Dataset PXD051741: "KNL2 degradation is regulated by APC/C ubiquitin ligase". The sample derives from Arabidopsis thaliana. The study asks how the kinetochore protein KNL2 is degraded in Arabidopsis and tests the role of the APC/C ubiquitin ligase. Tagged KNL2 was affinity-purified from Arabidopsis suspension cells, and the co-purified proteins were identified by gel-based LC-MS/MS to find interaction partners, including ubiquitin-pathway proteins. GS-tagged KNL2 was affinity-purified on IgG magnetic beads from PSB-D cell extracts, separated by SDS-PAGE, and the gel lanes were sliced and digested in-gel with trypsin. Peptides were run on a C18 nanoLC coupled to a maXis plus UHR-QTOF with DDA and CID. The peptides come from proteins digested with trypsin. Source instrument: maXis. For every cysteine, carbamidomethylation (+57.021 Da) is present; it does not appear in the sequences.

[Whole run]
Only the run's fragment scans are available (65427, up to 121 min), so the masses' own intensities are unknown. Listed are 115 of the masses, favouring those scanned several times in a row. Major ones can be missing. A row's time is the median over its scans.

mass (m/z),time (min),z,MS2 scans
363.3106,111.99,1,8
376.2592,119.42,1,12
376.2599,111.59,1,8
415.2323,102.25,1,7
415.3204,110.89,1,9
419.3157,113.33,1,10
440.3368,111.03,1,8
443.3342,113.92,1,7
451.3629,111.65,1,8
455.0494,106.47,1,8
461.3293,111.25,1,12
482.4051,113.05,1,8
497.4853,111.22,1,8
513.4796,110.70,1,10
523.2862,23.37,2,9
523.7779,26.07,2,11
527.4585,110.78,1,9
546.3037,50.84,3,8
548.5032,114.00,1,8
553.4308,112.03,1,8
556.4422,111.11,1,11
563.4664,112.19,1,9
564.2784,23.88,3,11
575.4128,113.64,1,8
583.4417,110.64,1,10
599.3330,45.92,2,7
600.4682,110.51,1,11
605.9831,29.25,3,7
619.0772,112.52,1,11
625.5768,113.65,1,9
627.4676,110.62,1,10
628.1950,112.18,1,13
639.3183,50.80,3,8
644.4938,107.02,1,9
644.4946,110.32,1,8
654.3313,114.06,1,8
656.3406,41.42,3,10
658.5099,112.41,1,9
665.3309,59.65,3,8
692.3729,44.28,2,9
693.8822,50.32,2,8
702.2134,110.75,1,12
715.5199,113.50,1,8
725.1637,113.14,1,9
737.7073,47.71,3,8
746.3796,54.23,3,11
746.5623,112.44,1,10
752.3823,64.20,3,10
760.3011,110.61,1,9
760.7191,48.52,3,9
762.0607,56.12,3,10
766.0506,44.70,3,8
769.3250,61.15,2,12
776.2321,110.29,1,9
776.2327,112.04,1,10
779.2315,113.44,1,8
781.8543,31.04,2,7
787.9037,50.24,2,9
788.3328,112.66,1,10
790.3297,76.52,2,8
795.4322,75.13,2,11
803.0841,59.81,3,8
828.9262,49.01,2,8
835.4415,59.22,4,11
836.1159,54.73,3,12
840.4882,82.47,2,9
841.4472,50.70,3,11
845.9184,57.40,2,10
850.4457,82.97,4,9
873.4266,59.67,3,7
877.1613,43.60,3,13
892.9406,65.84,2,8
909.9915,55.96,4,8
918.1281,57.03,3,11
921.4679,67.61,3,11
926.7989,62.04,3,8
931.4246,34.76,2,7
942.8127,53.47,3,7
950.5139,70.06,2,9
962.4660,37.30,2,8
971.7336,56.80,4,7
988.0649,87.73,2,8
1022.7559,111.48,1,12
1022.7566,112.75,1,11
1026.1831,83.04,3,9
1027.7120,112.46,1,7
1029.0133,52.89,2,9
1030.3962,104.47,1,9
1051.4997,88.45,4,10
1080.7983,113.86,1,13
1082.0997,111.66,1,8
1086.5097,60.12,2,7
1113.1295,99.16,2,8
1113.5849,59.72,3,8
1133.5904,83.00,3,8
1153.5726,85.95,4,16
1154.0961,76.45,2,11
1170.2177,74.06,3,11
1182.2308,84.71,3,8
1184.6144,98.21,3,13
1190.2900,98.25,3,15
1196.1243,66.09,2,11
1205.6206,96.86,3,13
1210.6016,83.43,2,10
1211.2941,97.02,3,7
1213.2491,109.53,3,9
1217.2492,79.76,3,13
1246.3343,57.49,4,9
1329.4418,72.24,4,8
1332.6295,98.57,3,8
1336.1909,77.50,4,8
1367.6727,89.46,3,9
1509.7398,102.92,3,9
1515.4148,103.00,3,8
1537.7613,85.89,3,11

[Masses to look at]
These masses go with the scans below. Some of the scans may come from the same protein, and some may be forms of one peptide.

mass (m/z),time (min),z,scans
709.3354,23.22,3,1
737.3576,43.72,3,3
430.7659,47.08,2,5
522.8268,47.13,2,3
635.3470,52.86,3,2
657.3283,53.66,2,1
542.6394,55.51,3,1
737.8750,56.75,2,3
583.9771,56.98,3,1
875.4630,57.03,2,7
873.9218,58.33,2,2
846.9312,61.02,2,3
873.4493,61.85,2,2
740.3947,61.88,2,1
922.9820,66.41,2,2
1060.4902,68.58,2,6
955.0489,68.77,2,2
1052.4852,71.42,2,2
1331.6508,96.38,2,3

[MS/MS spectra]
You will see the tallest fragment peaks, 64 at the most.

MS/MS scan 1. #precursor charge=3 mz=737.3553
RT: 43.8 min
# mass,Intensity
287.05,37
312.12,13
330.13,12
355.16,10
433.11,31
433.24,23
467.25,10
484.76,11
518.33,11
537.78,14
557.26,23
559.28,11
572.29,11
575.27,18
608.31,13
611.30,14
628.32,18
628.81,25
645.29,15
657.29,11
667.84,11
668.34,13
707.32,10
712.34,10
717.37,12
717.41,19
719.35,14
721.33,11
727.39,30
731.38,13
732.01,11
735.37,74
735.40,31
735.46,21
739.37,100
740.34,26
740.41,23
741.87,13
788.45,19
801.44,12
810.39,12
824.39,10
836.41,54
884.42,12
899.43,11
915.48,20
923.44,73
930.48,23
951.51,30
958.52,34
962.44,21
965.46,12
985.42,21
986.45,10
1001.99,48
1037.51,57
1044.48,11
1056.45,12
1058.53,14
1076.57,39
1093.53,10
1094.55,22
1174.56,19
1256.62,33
Suggested sequence: none found

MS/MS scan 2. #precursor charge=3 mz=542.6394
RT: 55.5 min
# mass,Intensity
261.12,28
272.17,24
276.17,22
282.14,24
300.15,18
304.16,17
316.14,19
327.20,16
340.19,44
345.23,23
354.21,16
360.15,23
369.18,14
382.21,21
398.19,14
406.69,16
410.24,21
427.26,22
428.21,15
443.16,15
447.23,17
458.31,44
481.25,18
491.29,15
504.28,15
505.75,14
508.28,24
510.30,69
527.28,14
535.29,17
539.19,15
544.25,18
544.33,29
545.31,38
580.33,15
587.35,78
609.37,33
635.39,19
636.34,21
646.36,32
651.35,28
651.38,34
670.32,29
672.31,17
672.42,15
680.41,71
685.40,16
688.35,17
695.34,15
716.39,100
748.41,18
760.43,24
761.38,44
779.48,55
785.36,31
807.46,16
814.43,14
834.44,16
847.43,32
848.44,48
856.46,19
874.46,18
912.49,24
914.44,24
Suggested sequence: KPANVVAVMEELVAR, 99%
Protein: Protein SLOW WALKER 1 (SWA1, O82266)
Ion assignments:
y3 345.23
y4 458.31
b5 510.30
y5 587.35
b6 609.37
b7 680.41
y6 716.39
b8 779.48
y7 847.43

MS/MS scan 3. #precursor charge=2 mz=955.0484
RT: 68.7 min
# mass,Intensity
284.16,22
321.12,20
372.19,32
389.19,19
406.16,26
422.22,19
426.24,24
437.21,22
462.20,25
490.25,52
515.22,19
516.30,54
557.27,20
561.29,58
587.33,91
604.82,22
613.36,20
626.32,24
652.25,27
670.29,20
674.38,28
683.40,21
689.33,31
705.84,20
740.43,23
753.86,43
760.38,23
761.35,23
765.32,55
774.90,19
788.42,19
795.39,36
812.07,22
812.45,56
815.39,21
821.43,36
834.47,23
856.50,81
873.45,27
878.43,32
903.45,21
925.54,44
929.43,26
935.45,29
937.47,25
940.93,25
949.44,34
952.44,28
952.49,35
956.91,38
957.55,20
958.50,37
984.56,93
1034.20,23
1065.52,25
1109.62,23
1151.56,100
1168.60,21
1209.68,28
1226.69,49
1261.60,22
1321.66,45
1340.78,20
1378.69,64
Suggested sequence: IQQSLLEIQGVIAPLMR, 99%
Protein: Protein SLOW WALKER 1 (SWA1, O82266)
Ion assignments:
y4 516.30
y5 587.33
b6 683.40
b7 812.45
y15^2+ 834.47
y8 856.50
b8 925.54
y9 984.56
b11 1209.68
y11 1226.69

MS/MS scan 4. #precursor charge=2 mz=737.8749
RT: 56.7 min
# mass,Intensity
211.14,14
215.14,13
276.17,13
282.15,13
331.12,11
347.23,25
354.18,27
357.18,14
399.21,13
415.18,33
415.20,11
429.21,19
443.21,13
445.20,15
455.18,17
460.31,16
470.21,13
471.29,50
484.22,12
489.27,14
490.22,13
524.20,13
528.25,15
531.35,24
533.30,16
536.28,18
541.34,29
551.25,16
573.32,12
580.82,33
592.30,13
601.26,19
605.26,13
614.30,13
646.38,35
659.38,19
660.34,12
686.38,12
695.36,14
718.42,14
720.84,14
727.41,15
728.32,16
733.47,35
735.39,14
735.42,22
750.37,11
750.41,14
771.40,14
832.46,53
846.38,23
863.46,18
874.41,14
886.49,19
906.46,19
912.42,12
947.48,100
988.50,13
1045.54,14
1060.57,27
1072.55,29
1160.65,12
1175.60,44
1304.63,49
Suggested sequence: AVEDIDWDALTVK, 99%
Protein: SAC3 family protein A (SAC3A, F4IUY8)
Ion assignments:
b3-H2O 282.15
y3 347.23
b4 415.18
y4 460.31
y5 531.35
y6 646.38
y7 832.46
y8 947.48
y9 1060.57
y10 1175.60
y11 1304.63

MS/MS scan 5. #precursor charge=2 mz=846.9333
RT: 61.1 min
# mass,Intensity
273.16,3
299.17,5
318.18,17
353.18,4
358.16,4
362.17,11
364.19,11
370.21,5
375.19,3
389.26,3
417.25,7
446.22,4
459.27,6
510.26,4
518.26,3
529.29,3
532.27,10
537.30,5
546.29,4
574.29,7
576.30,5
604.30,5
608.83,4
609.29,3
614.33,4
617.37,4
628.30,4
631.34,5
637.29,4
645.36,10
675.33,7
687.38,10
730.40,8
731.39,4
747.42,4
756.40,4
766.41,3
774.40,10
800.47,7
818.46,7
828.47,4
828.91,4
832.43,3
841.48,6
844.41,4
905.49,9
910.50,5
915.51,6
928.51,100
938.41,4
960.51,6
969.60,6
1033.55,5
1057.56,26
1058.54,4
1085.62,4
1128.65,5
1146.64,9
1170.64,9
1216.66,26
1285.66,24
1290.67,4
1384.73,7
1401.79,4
Suggested sequence: LDSSAYQQLIDNLGR, 99%
Protein: DNA polymerase epsilon catalytic subunit A (POL2A, F4HW04)
Ion assignments:
int QQL 370.21
y4 459.27
y5 574.29
b6 637.29
y6 687.38
y7 800.47
y8-H2O 910.50
y8 928.51
y11 1290.67

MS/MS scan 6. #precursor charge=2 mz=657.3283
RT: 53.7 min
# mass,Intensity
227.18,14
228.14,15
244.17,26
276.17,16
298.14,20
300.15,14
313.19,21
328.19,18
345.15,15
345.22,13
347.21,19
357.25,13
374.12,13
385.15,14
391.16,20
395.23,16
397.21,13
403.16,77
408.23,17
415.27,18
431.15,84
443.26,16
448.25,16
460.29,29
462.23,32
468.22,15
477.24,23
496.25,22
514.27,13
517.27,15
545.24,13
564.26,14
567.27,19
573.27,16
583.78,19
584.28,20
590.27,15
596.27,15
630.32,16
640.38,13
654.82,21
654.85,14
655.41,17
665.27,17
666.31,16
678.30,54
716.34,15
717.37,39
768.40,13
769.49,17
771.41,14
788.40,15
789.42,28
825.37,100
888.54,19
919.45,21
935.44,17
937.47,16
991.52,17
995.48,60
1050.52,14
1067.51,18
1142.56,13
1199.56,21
Suggested sequence: LGFGLFSEGETR at M+1, 90%
Protein: DNA polymerase epsilon catalytic subunit A (POL2A, F4HW04)
Ion assignments:
y2 276.17
y4 462.23
y6 678.30
y7 825.37
y9 995.48
y10 1142.56
y11 1199.56

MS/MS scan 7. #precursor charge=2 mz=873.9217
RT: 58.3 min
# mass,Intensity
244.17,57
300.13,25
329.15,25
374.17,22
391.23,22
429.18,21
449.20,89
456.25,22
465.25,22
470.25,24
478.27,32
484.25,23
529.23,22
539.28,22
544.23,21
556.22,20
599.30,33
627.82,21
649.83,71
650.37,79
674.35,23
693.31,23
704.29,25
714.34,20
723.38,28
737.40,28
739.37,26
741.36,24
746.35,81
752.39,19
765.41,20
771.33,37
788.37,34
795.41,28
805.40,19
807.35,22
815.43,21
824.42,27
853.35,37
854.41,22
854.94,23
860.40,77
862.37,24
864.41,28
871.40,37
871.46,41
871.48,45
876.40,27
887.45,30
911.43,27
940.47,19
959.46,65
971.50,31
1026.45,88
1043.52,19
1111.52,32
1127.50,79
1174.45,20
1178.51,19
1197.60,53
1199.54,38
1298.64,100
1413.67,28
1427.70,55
Suggested sequence: LGYDPLEVNPEDMVR, 90%
Protein: DNA polymerase epsilon catalytic subunit A (POL2A, F4HW04) (or a close relative)
Ion assignments:
b4 449.20
int LEVN 456.25
y11^2+ 649.83
y6 746.35
b7 788.37
y7 860.40
b8 887.45
y8 959.46
y11 1298.64
y12 1413.67

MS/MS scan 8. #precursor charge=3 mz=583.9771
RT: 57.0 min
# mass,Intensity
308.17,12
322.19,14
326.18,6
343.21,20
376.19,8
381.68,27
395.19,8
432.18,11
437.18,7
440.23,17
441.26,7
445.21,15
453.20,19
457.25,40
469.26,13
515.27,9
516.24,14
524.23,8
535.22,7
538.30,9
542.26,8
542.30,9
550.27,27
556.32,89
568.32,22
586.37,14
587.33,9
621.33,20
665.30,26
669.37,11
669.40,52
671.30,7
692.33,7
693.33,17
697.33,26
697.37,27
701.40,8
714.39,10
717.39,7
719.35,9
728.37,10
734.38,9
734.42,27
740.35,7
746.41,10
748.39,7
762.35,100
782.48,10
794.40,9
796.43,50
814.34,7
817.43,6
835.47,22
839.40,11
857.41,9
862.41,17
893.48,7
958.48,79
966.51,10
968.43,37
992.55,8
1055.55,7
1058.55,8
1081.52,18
Suggested sequence: APEPEPAFEILVNPAR, 99%
Protein: 26S proteasome non-ATPase regulatory subunit 1 homolog A (RPN2A, O48844)
Ion assignments:
y3-NH3 326.18
y3 343.21
b4 395.19
y4-NH3 440.23
int EPAF 445.21
y4 457.25
b5 524.23
int PEPAF 542.26
y5 556.32
y12-H2O^2+ 669.37
y6 669.40
int PEPAFE 671.30
b7 692.33
y7 782.48
b8 839.40
b9 968.43
b10 1081.52

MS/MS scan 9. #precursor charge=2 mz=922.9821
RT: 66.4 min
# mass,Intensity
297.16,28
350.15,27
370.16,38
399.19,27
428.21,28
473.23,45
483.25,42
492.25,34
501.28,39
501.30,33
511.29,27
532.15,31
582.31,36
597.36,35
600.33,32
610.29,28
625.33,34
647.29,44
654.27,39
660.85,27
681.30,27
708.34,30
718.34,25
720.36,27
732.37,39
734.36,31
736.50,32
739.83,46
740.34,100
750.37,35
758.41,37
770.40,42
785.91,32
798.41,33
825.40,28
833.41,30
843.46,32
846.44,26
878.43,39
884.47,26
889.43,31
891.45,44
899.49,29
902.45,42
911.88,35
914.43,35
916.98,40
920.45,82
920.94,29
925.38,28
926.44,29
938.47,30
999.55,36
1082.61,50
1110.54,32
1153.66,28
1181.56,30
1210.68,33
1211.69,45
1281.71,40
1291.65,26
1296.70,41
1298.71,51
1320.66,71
Suggested sequence: YWDVAGATVISDLLGHK, 90%
Protein: Protein SLOW WALKER 1 (SWA1, O82266)
Ion assignments:
b2 350.15
y10 1082.61
y11 1153.66
y12 1210.68
y12 iso1 1211.69
y13 1281.71

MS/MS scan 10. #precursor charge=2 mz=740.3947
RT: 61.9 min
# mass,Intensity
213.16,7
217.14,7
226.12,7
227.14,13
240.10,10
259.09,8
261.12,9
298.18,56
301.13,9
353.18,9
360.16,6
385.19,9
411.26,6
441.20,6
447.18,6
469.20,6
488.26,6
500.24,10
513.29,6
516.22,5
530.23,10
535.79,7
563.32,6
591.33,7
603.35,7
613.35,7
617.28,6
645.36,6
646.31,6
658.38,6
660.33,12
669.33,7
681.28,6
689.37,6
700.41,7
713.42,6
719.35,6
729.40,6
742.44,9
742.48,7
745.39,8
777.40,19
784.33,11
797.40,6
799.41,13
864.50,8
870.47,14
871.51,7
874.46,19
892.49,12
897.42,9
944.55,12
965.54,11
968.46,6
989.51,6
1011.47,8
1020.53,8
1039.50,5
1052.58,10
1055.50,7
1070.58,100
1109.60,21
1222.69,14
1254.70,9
Suggested sequence: EQIGSTFINMLVK, 90%
Protein: DNA polymerase epsilon catalytic subunit A (POL2A, F4HW04)
Ion assignments:
b2-H2O 240.10
b3-H2O 353.18
y6-NH3 700.41
y7 864.50
y8 965.54
y9 1052.58
y10 1109.60
y11 1222.69

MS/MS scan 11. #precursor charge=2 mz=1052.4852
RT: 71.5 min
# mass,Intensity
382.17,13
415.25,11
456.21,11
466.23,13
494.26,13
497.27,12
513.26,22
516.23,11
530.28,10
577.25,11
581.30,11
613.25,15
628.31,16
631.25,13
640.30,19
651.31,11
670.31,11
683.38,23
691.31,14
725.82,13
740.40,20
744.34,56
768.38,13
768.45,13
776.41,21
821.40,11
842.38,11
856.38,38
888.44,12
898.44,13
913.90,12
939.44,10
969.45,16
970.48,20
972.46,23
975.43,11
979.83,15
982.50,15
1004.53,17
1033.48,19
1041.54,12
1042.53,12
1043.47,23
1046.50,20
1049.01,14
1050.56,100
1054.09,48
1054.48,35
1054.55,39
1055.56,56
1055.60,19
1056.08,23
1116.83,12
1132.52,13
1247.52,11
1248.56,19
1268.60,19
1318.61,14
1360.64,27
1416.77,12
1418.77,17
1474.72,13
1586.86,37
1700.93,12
Suggested sequence: DIADSELLDYISESSTMSK, 90%
Protein: DNA polymerase epsilon catalytic subunit A (POL2A, F4HW04) (or a close relative)
Ion assignments:
y4 466.23
b6-H2O 613.25
b6 631.25
y6 640.30
b7 744.34
y8 856.38
y9 969.45
b9 972.46
parent-H2O^2+ 1043.47
y10 1132.52
y12 1360.64

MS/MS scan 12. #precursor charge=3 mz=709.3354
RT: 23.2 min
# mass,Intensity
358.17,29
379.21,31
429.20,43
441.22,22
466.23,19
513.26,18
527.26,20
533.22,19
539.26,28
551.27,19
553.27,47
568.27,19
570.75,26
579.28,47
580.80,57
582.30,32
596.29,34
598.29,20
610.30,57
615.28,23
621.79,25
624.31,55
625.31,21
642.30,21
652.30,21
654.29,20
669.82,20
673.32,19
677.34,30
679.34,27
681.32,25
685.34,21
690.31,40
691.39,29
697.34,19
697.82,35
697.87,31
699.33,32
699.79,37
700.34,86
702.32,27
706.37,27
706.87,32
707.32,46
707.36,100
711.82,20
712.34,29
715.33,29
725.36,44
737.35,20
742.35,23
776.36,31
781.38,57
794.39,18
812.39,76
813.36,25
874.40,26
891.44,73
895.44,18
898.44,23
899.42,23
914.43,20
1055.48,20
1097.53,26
Suggested sequence: DKPAPSTPTGTSSSSTASSGFR, 90%
Protein: Transducin/WD40 repeat-like superfamily protein (At2g37160, F4IQ10)
Ion assignments:
y3 379.21
y4 466.23
b11^2+ 527.26
y5 553.27
y6 624.31
b7-H2O 679.34
b7 697.34
y15^2+ 715.33
y7 725.36
y8-H2O 794.39
y8 812.39
b19^2+ 874.40
b9 895.44
y9 899.42
y11-H2O 1055.48

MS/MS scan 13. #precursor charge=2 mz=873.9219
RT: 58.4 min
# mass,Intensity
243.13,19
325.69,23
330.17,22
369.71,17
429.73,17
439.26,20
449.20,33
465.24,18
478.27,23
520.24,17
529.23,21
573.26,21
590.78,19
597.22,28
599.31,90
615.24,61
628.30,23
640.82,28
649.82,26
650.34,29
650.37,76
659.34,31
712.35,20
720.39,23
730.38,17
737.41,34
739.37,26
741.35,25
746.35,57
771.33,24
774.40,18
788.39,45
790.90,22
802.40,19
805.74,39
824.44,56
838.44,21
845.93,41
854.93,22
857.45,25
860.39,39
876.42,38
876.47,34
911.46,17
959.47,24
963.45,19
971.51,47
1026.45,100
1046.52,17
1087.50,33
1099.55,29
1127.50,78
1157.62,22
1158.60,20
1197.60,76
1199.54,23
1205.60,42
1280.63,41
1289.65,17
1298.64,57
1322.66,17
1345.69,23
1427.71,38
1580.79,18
The same precursor as scan 7 and at about the same time. The peaks in common include scan 7's b4, b7, y6, y7, y8, y11 and y11^2+.
Suggested sequence: LGYDPLEVNPEDMVR, 90%
Protein: DNA polymerase epsilon catalytic subunit A (POL2A, F4HW04) (or a close relative)
Ion assignments:
b4 449.20
y11-H2O^2+ 640.82
y11^2+ 649.82
b6 659.34
y6 746.35
b7 788.39
y7 860.39
y8 959.47
y11-H2O 1280.63
y11 1298.64

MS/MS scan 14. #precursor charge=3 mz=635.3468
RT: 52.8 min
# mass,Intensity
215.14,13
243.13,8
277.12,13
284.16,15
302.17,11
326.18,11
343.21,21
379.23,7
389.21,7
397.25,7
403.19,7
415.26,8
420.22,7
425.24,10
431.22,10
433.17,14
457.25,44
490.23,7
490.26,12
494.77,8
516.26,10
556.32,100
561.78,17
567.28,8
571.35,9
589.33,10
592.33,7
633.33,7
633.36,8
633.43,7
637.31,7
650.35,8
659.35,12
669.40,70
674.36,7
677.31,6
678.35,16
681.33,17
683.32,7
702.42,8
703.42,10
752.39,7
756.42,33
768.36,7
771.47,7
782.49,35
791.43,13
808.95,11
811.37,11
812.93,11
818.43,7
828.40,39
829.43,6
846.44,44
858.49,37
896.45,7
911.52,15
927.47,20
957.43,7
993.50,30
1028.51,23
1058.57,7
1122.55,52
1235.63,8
Suggested sequence: no peptide assigned

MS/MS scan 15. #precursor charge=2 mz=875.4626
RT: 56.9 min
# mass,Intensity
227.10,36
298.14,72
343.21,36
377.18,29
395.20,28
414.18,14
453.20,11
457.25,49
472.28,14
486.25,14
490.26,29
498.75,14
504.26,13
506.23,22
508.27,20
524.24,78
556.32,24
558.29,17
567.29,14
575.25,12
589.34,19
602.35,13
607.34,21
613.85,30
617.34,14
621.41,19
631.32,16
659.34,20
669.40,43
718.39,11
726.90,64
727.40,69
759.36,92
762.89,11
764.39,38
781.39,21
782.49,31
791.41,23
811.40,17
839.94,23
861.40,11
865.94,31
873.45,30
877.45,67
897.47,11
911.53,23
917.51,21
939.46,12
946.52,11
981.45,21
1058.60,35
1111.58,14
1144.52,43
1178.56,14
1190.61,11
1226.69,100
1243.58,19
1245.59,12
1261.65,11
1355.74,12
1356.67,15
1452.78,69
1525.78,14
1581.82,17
Same neutral mass as scan 8, at another charge and at about the same time. Shared peaks include that scan's b4, b5, y3, y4, y5, y6 and y7.
Suggested sequence: APEPEPAFEILVNPAR, 99%
Protein: 26S proteasome non-ATPase regulatory subunit 1 homolog A (RPN2A, O48844)
Ion assignments:
int PE 227.10
b3 298.14
y3 343.21
b4-H2O 377.18
b4 395.20
int PEPE 453.20
y4 457.25
b5-H2O 506.23
b5 524.24
y5 556.32
int PAFEI 558.29
y11^2+ 613.85
y6 669.40
y13-NH3^2+ 718.39
y13^2+ 726.90
y13^2+ iso1 727.40
y7 782.49
y14^2+ 791.41
y15^2+ 839.94
y8 911.53
y9 1058.60
y11 1226.69
y12 1355.74
y13 1452.78
y14 1581.82

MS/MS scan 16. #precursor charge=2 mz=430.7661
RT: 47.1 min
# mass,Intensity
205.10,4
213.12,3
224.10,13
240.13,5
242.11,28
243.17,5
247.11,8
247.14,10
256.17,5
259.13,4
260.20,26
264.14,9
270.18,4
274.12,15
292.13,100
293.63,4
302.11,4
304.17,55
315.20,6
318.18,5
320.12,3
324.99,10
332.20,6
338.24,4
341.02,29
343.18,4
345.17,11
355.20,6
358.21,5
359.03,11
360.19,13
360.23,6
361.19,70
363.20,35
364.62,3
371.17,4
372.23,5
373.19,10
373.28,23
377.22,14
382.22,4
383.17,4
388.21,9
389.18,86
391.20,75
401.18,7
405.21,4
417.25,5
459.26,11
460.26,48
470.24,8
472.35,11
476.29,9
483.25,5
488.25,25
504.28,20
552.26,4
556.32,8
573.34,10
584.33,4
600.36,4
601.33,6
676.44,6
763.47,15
Suggested sequence: PSGFVLLK, 99%
Protein: 26S proteasome non-ATPase regulatory subunit 1 homolog A (RPN2A, O48844)
Ion assignments:
b3-H2O 224.10
b3 242.11
y2-NH3 243.17
y2 260.20
int SGF-H2O 274.12
int SGF 292.13
int GFV 304.17
int FVL 360.23
a4 361.19
b4-H2O 371.17
y3 373.28
b4 389.18
int SGFV 391.20
int GFVL 417.25
a5 460.26
b5-H2O 470.24
y4 472.35
b5 488.25
a6 573.34
b6 601.33
y6 676.44
y7 763.47

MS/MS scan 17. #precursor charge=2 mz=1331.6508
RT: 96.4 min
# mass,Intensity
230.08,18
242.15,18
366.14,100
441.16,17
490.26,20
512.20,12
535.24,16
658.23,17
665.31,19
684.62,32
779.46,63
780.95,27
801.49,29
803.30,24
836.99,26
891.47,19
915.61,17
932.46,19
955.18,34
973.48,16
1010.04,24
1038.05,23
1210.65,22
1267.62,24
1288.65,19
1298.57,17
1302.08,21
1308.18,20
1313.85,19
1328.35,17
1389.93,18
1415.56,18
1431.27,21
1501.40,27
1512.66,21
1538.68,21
Suggested sequence: none found

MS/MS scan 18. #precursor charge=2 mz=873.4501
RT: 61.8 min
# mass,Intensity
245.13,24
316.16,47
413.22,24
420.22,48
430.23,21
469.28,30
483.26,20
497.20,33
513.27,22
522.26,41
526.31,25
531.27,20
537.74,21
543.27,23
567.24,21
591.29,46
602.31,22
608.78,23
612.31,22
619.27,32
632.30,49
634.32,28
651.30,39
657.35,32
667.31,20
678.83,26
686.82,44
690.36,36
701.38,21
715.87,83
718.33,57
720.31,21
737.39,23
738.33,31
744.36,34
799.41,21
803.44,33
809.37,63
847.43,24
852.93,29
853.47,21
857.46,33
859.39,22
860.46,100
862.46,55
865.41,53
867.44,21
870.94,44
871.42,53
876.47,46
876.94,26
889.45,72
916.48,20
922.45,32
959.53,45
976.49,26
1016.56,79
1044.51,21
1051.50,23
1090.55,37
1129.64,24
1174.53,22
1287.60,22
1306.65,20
Suggested sequence: FPAPLMSLGLSPDGSTR, 99%
Protein: Protein SLOW WALKER 1 (SWA1, O82266)
Ion assignments:
b2 245.13
b3 316.16
b4 413.22
y4 420.22
b5 526.31
y6 632.30
b6 657.35
y14^2+ 715.87
b7 744.36
b8 857.46
y9-H2O 871.42
y9 889.45
Likely also present: YFHSNDNPVVAGALLGVGIVNCGIK (3+), giving y5 591.29, y6 690.36, y7 803.44, y8 860.46, y9 959.53, y10 1016.56, y11 1129.64

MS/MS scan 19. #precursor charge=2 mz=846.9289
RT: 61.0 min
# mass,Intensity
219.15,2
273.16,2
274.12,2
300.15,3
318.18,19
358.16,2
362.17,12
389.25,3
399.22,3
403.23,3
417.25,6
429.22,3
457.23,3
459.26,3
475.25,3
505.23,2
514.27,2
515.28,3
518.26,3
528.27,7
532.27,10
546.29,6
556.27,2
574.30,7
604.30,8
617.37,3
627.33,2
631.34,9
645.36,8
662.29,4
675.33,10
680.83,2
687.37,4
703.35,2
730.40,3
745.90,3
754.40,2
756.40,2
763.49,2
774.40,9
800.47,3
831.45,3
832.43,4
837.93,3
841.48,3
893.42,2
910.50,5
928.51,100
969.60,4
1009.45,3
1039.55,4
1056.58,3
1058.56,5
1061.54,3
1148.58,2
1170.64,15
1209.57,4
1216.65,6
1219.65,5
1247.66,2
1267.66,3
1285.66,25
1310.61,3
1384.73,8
The same precursor as scan 5 and at about the same time. Recurring here: scan 5's y4, y5, y6, y7 and y8.
Suggested sequence: LDSSAYQQLIDNLGR, 99%
Protein: DNA polymerase epsilon catalytic subunit A (POL2A, F4HW04)
Ion assignments:
y4 459.26
y5 574.30
y6 687.37
y7 800.47
parent-H2O^2+ 837.93
y8-H2O 910.50
y8 928.51
y9-NH3 1039.55
y9 1056.58
y10 1219.65

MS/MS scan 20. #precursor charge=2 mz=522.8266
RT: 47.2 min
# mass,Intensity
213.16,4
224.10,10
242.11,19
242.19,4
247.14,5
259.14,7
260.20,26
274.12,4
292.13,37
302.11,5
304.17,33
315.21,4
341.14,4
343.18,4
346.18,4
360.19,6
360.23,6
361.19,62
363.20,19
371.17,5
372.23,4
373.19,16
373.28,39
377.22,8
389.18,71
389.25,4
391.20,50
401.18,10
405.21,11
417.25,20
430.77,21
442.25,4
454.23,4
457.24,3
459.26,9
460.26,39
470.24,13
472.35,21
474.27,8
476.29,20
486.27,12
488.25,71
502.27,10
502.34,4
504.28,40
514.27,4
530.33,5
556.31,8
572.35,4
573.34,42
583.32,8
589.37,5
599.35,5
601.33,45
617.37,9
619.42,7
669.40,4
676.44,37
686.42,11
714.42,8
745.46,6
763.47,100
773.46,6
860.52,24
Relative to scan 16, this peptide measures about 184.12 Da heavier. Shared peaks include that scan's y2, y3, y4, y6 and y7.
Suggested sequence: LAPSGFVLLK, 99%
Protein: 26S proteasome non-ATPase regulatory subunit 1 homolog A (RPN2A, O48844)
Ion assignments:
int PSG-H2O 224.10
int PSG 242.11
y2-H2O 242.19
y2 260.20
int SGF-H2O 274.12
int SGF 292.13
int GFV 304.17
int FVL 360.23
y3 373.28
int PSGF 389.18
int SGFV 391.20
int GFVL 417.25
y8^2+ 430.77
y4 472.35
int PSGFV 488.25
int PSGFVL 601.33
y5 619.42
y6 676.44
y7-H2O 745.46
y7 763.47
y8 860.52

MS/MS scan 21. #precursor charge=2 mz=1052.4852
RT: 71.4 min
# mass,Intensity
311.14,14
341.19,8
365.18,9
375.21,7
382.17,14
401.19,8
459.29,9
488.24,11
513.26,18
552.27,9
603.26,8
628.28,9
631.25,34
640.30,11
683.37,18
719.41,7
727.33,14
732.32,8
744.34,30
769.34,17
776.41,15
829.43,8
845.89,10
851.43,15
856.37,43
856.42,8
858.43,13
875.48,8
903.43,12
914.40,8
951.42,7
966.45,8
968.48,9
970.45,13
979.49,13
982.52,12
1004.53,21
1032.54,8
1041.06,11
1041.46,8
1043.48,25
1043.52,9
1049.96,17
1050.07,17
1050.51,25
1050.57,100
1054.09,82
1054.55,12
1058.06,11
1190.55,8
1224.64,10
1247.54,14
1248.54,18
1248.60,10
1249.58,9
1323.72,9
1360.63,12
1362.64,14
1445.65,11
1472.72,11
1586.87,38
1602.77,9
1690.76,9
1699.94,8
Same precursor as scan 11 and at about the same time. The peaks in common include that scan's b6, b7, y6, y8 and y12.
Suggested sequence: DIADSELLDYISESSTMSK, 90%
Protein: DNA polymerase epsilon catalytic subunit A (POL2A, F4HW04) (or a close relative)
Ion assignments:
y3 365.18
a6 603.26
b6 631.25
y6 640.30
b7 744.34
y7 769.34
y8 856.37
parent-H2O^2+ 1043.48
y11 1247.54
y11 iso1 1248.54
b11 1248.60
y12 1360.63
y14 1602.77

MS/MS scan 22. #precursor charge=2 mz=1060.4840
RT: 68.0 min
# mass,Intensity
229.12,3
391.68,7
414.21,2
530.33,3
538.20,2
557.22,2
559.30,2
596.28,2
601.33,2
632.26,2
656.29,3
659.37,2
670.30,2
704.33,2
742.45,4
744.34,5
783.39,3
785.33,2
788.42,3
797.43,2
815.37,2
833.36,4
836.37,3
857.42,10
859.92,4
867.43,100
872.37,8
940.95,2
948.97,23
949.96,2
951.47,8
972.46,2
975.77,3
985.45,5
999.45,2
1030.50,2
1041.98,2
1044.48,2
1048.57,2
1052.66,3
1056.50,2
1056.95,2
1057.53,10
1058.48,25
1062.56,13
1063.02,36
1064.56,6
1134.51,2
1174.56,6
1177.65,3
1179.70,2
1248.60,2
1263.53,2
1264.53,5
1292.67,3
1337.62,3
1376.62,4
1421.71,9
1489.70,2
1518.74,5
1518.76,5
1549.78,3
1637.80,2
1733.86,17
Against scan 11, this peptide measures about 16.00 Da heavier. Shared peaks include scan 11's b7 and b9. Moved by the same mass: that scan's y6 to 656.29, y8 to 872.37, y9 to 985.45, y12 to 1376.62.
Suggested sequence: DIADSELLDYISESSTM[Oxidation]SK, 90%
Protein: DNA polymerase epsilon catalytic subunit A (POL2A, F4HW04) (or a close relative)
Ion assignments:
b2 229.12
y6 656.29
b7 744.34
y7 785.33
b8 857.42
y8 872.37
b9 972.46
y9 985.45
b11 1248.60
y11 1263.53
y12 1376.62
y13 1489.70

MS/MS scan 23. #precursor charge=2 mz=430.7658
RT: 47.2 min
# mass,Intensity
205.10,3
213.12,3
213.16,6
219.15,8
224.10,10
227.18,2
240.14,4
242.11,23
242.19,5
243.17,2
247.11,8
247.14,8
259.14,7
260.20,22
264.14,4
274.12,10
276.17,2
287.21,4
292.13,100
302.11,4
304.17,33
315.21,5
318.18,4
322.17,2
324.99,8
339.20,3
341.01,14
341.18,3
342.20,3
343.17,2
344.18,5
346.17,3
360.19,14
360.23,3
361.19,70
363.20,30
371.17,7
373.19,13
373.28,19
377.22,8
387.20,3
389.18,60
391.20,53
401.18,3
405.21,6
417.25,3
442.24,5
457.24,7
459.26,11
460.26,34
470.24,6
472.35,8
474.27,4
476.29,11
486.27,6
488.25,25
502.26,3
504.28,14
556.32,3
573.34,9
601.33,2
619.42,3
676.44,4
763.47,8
Same precursor as scan 16 and at about the same time. Recurring here: scan 16's b4, b5, b6, y2, y3, y4, y6 and y7.
Suggested sequence: PSGFVLLK, 99%
Protein: 26S proteasome non-ATPase regulatory subunit 1 homolog A (RPN2A, O48844)
Ion assignments:
b3-H2O 224.10
b3 242.11
y2-H2O 242.19
y2-NH3 243.17
y2 260.20
int SGF-H2O 274.12
int SGF 292.13
int GFV 304.17
int FVL 360.23
a4 361.19
b4-H2O 371.17
y3 373.28
b4 389.18
int SGFV 391.20
int GFVL 417.25
a5 460.26
b5-H2O 470.24
y4 472.35
b5 488.25
a6 573.34
b6 601.33
y5 619.42
y6 676.44
y7 763.47

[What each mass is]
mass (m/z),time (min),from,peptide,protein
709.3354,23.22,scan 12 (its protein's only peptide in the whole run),DKPAPSTPTGTSSSSTASSGFR,Transducin/WD40 repeat-like superfamily protein (F4IQ10) (rests on one peptide)
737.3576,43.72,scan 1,unknown,-
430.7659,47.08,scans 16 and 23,PSGFVLLK,RPN2A
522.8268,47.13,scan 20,LAPSGFVLLK,RPN2A
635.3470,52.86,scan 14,unknown,-
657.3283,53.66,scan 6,LGFGLFSEGETR at M+1,POL2A
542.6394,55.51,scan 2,KPANVVAVMEELVAR,SWA1
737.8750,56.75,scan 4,AVEDIDWDALTVK,SAC3A
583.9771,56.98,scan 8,APEPEPAFEILVNPAR,RPN2A
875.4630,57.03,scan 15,APEPEPAFEILVNPAR,RPN2A
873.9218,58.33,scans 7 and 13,LGYDPLEVNPEDMVR,POL2A (or a close relative)
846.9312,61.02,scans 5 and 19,LDSSAYQQLIDNLGR,POL2A
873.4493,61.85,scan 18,FPAPLMSLGLSPDGSTR,SWA1
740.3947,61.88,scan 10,EQIGSTFINMLVK,POL2A
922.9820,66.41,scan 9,YWDVAGATVISDLLGHK,SWA1
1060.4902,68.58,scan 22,DIADSELLDYISESSTM[Oxidation]SK,POL2A (or a close relative)
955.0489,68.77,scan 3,IQQSLLEIQGVIAPLMR,SWA1
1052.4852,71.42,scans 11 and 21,DIADSELLDYISESSTMSK,POL2A (or a close relative)
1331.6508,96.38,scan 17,unknown,-

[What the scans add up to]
- Scans 2, 3, 9 and 18: 4 peptides of Protein SLOW WALKER 1 (SWA1, O82266). These scans cover residues 162-178, 307-323, 422-436 and 509-525 of its 530 residues.
- Scans 5, 6, 7, 10, 11, 13, 19, 21 and 22: 5 peptides of DNA polymerase epsilon catalytic subunit A (POL2A, F4HW04). These scans cover residues 33-44, 405-419, 534-548, 994-1012 and 1939-1951 of its 2161 residues. 2 of the peptides could also come from a close relative.
- Scans 8, 15, 16, 20 and 23: 3 peptides of 26S proteasome non-ATPase regulatory subunit 1 homolog A (RPN2A, O48844). These scans cover residues 904-919 and 941-950 of its 1004 residues.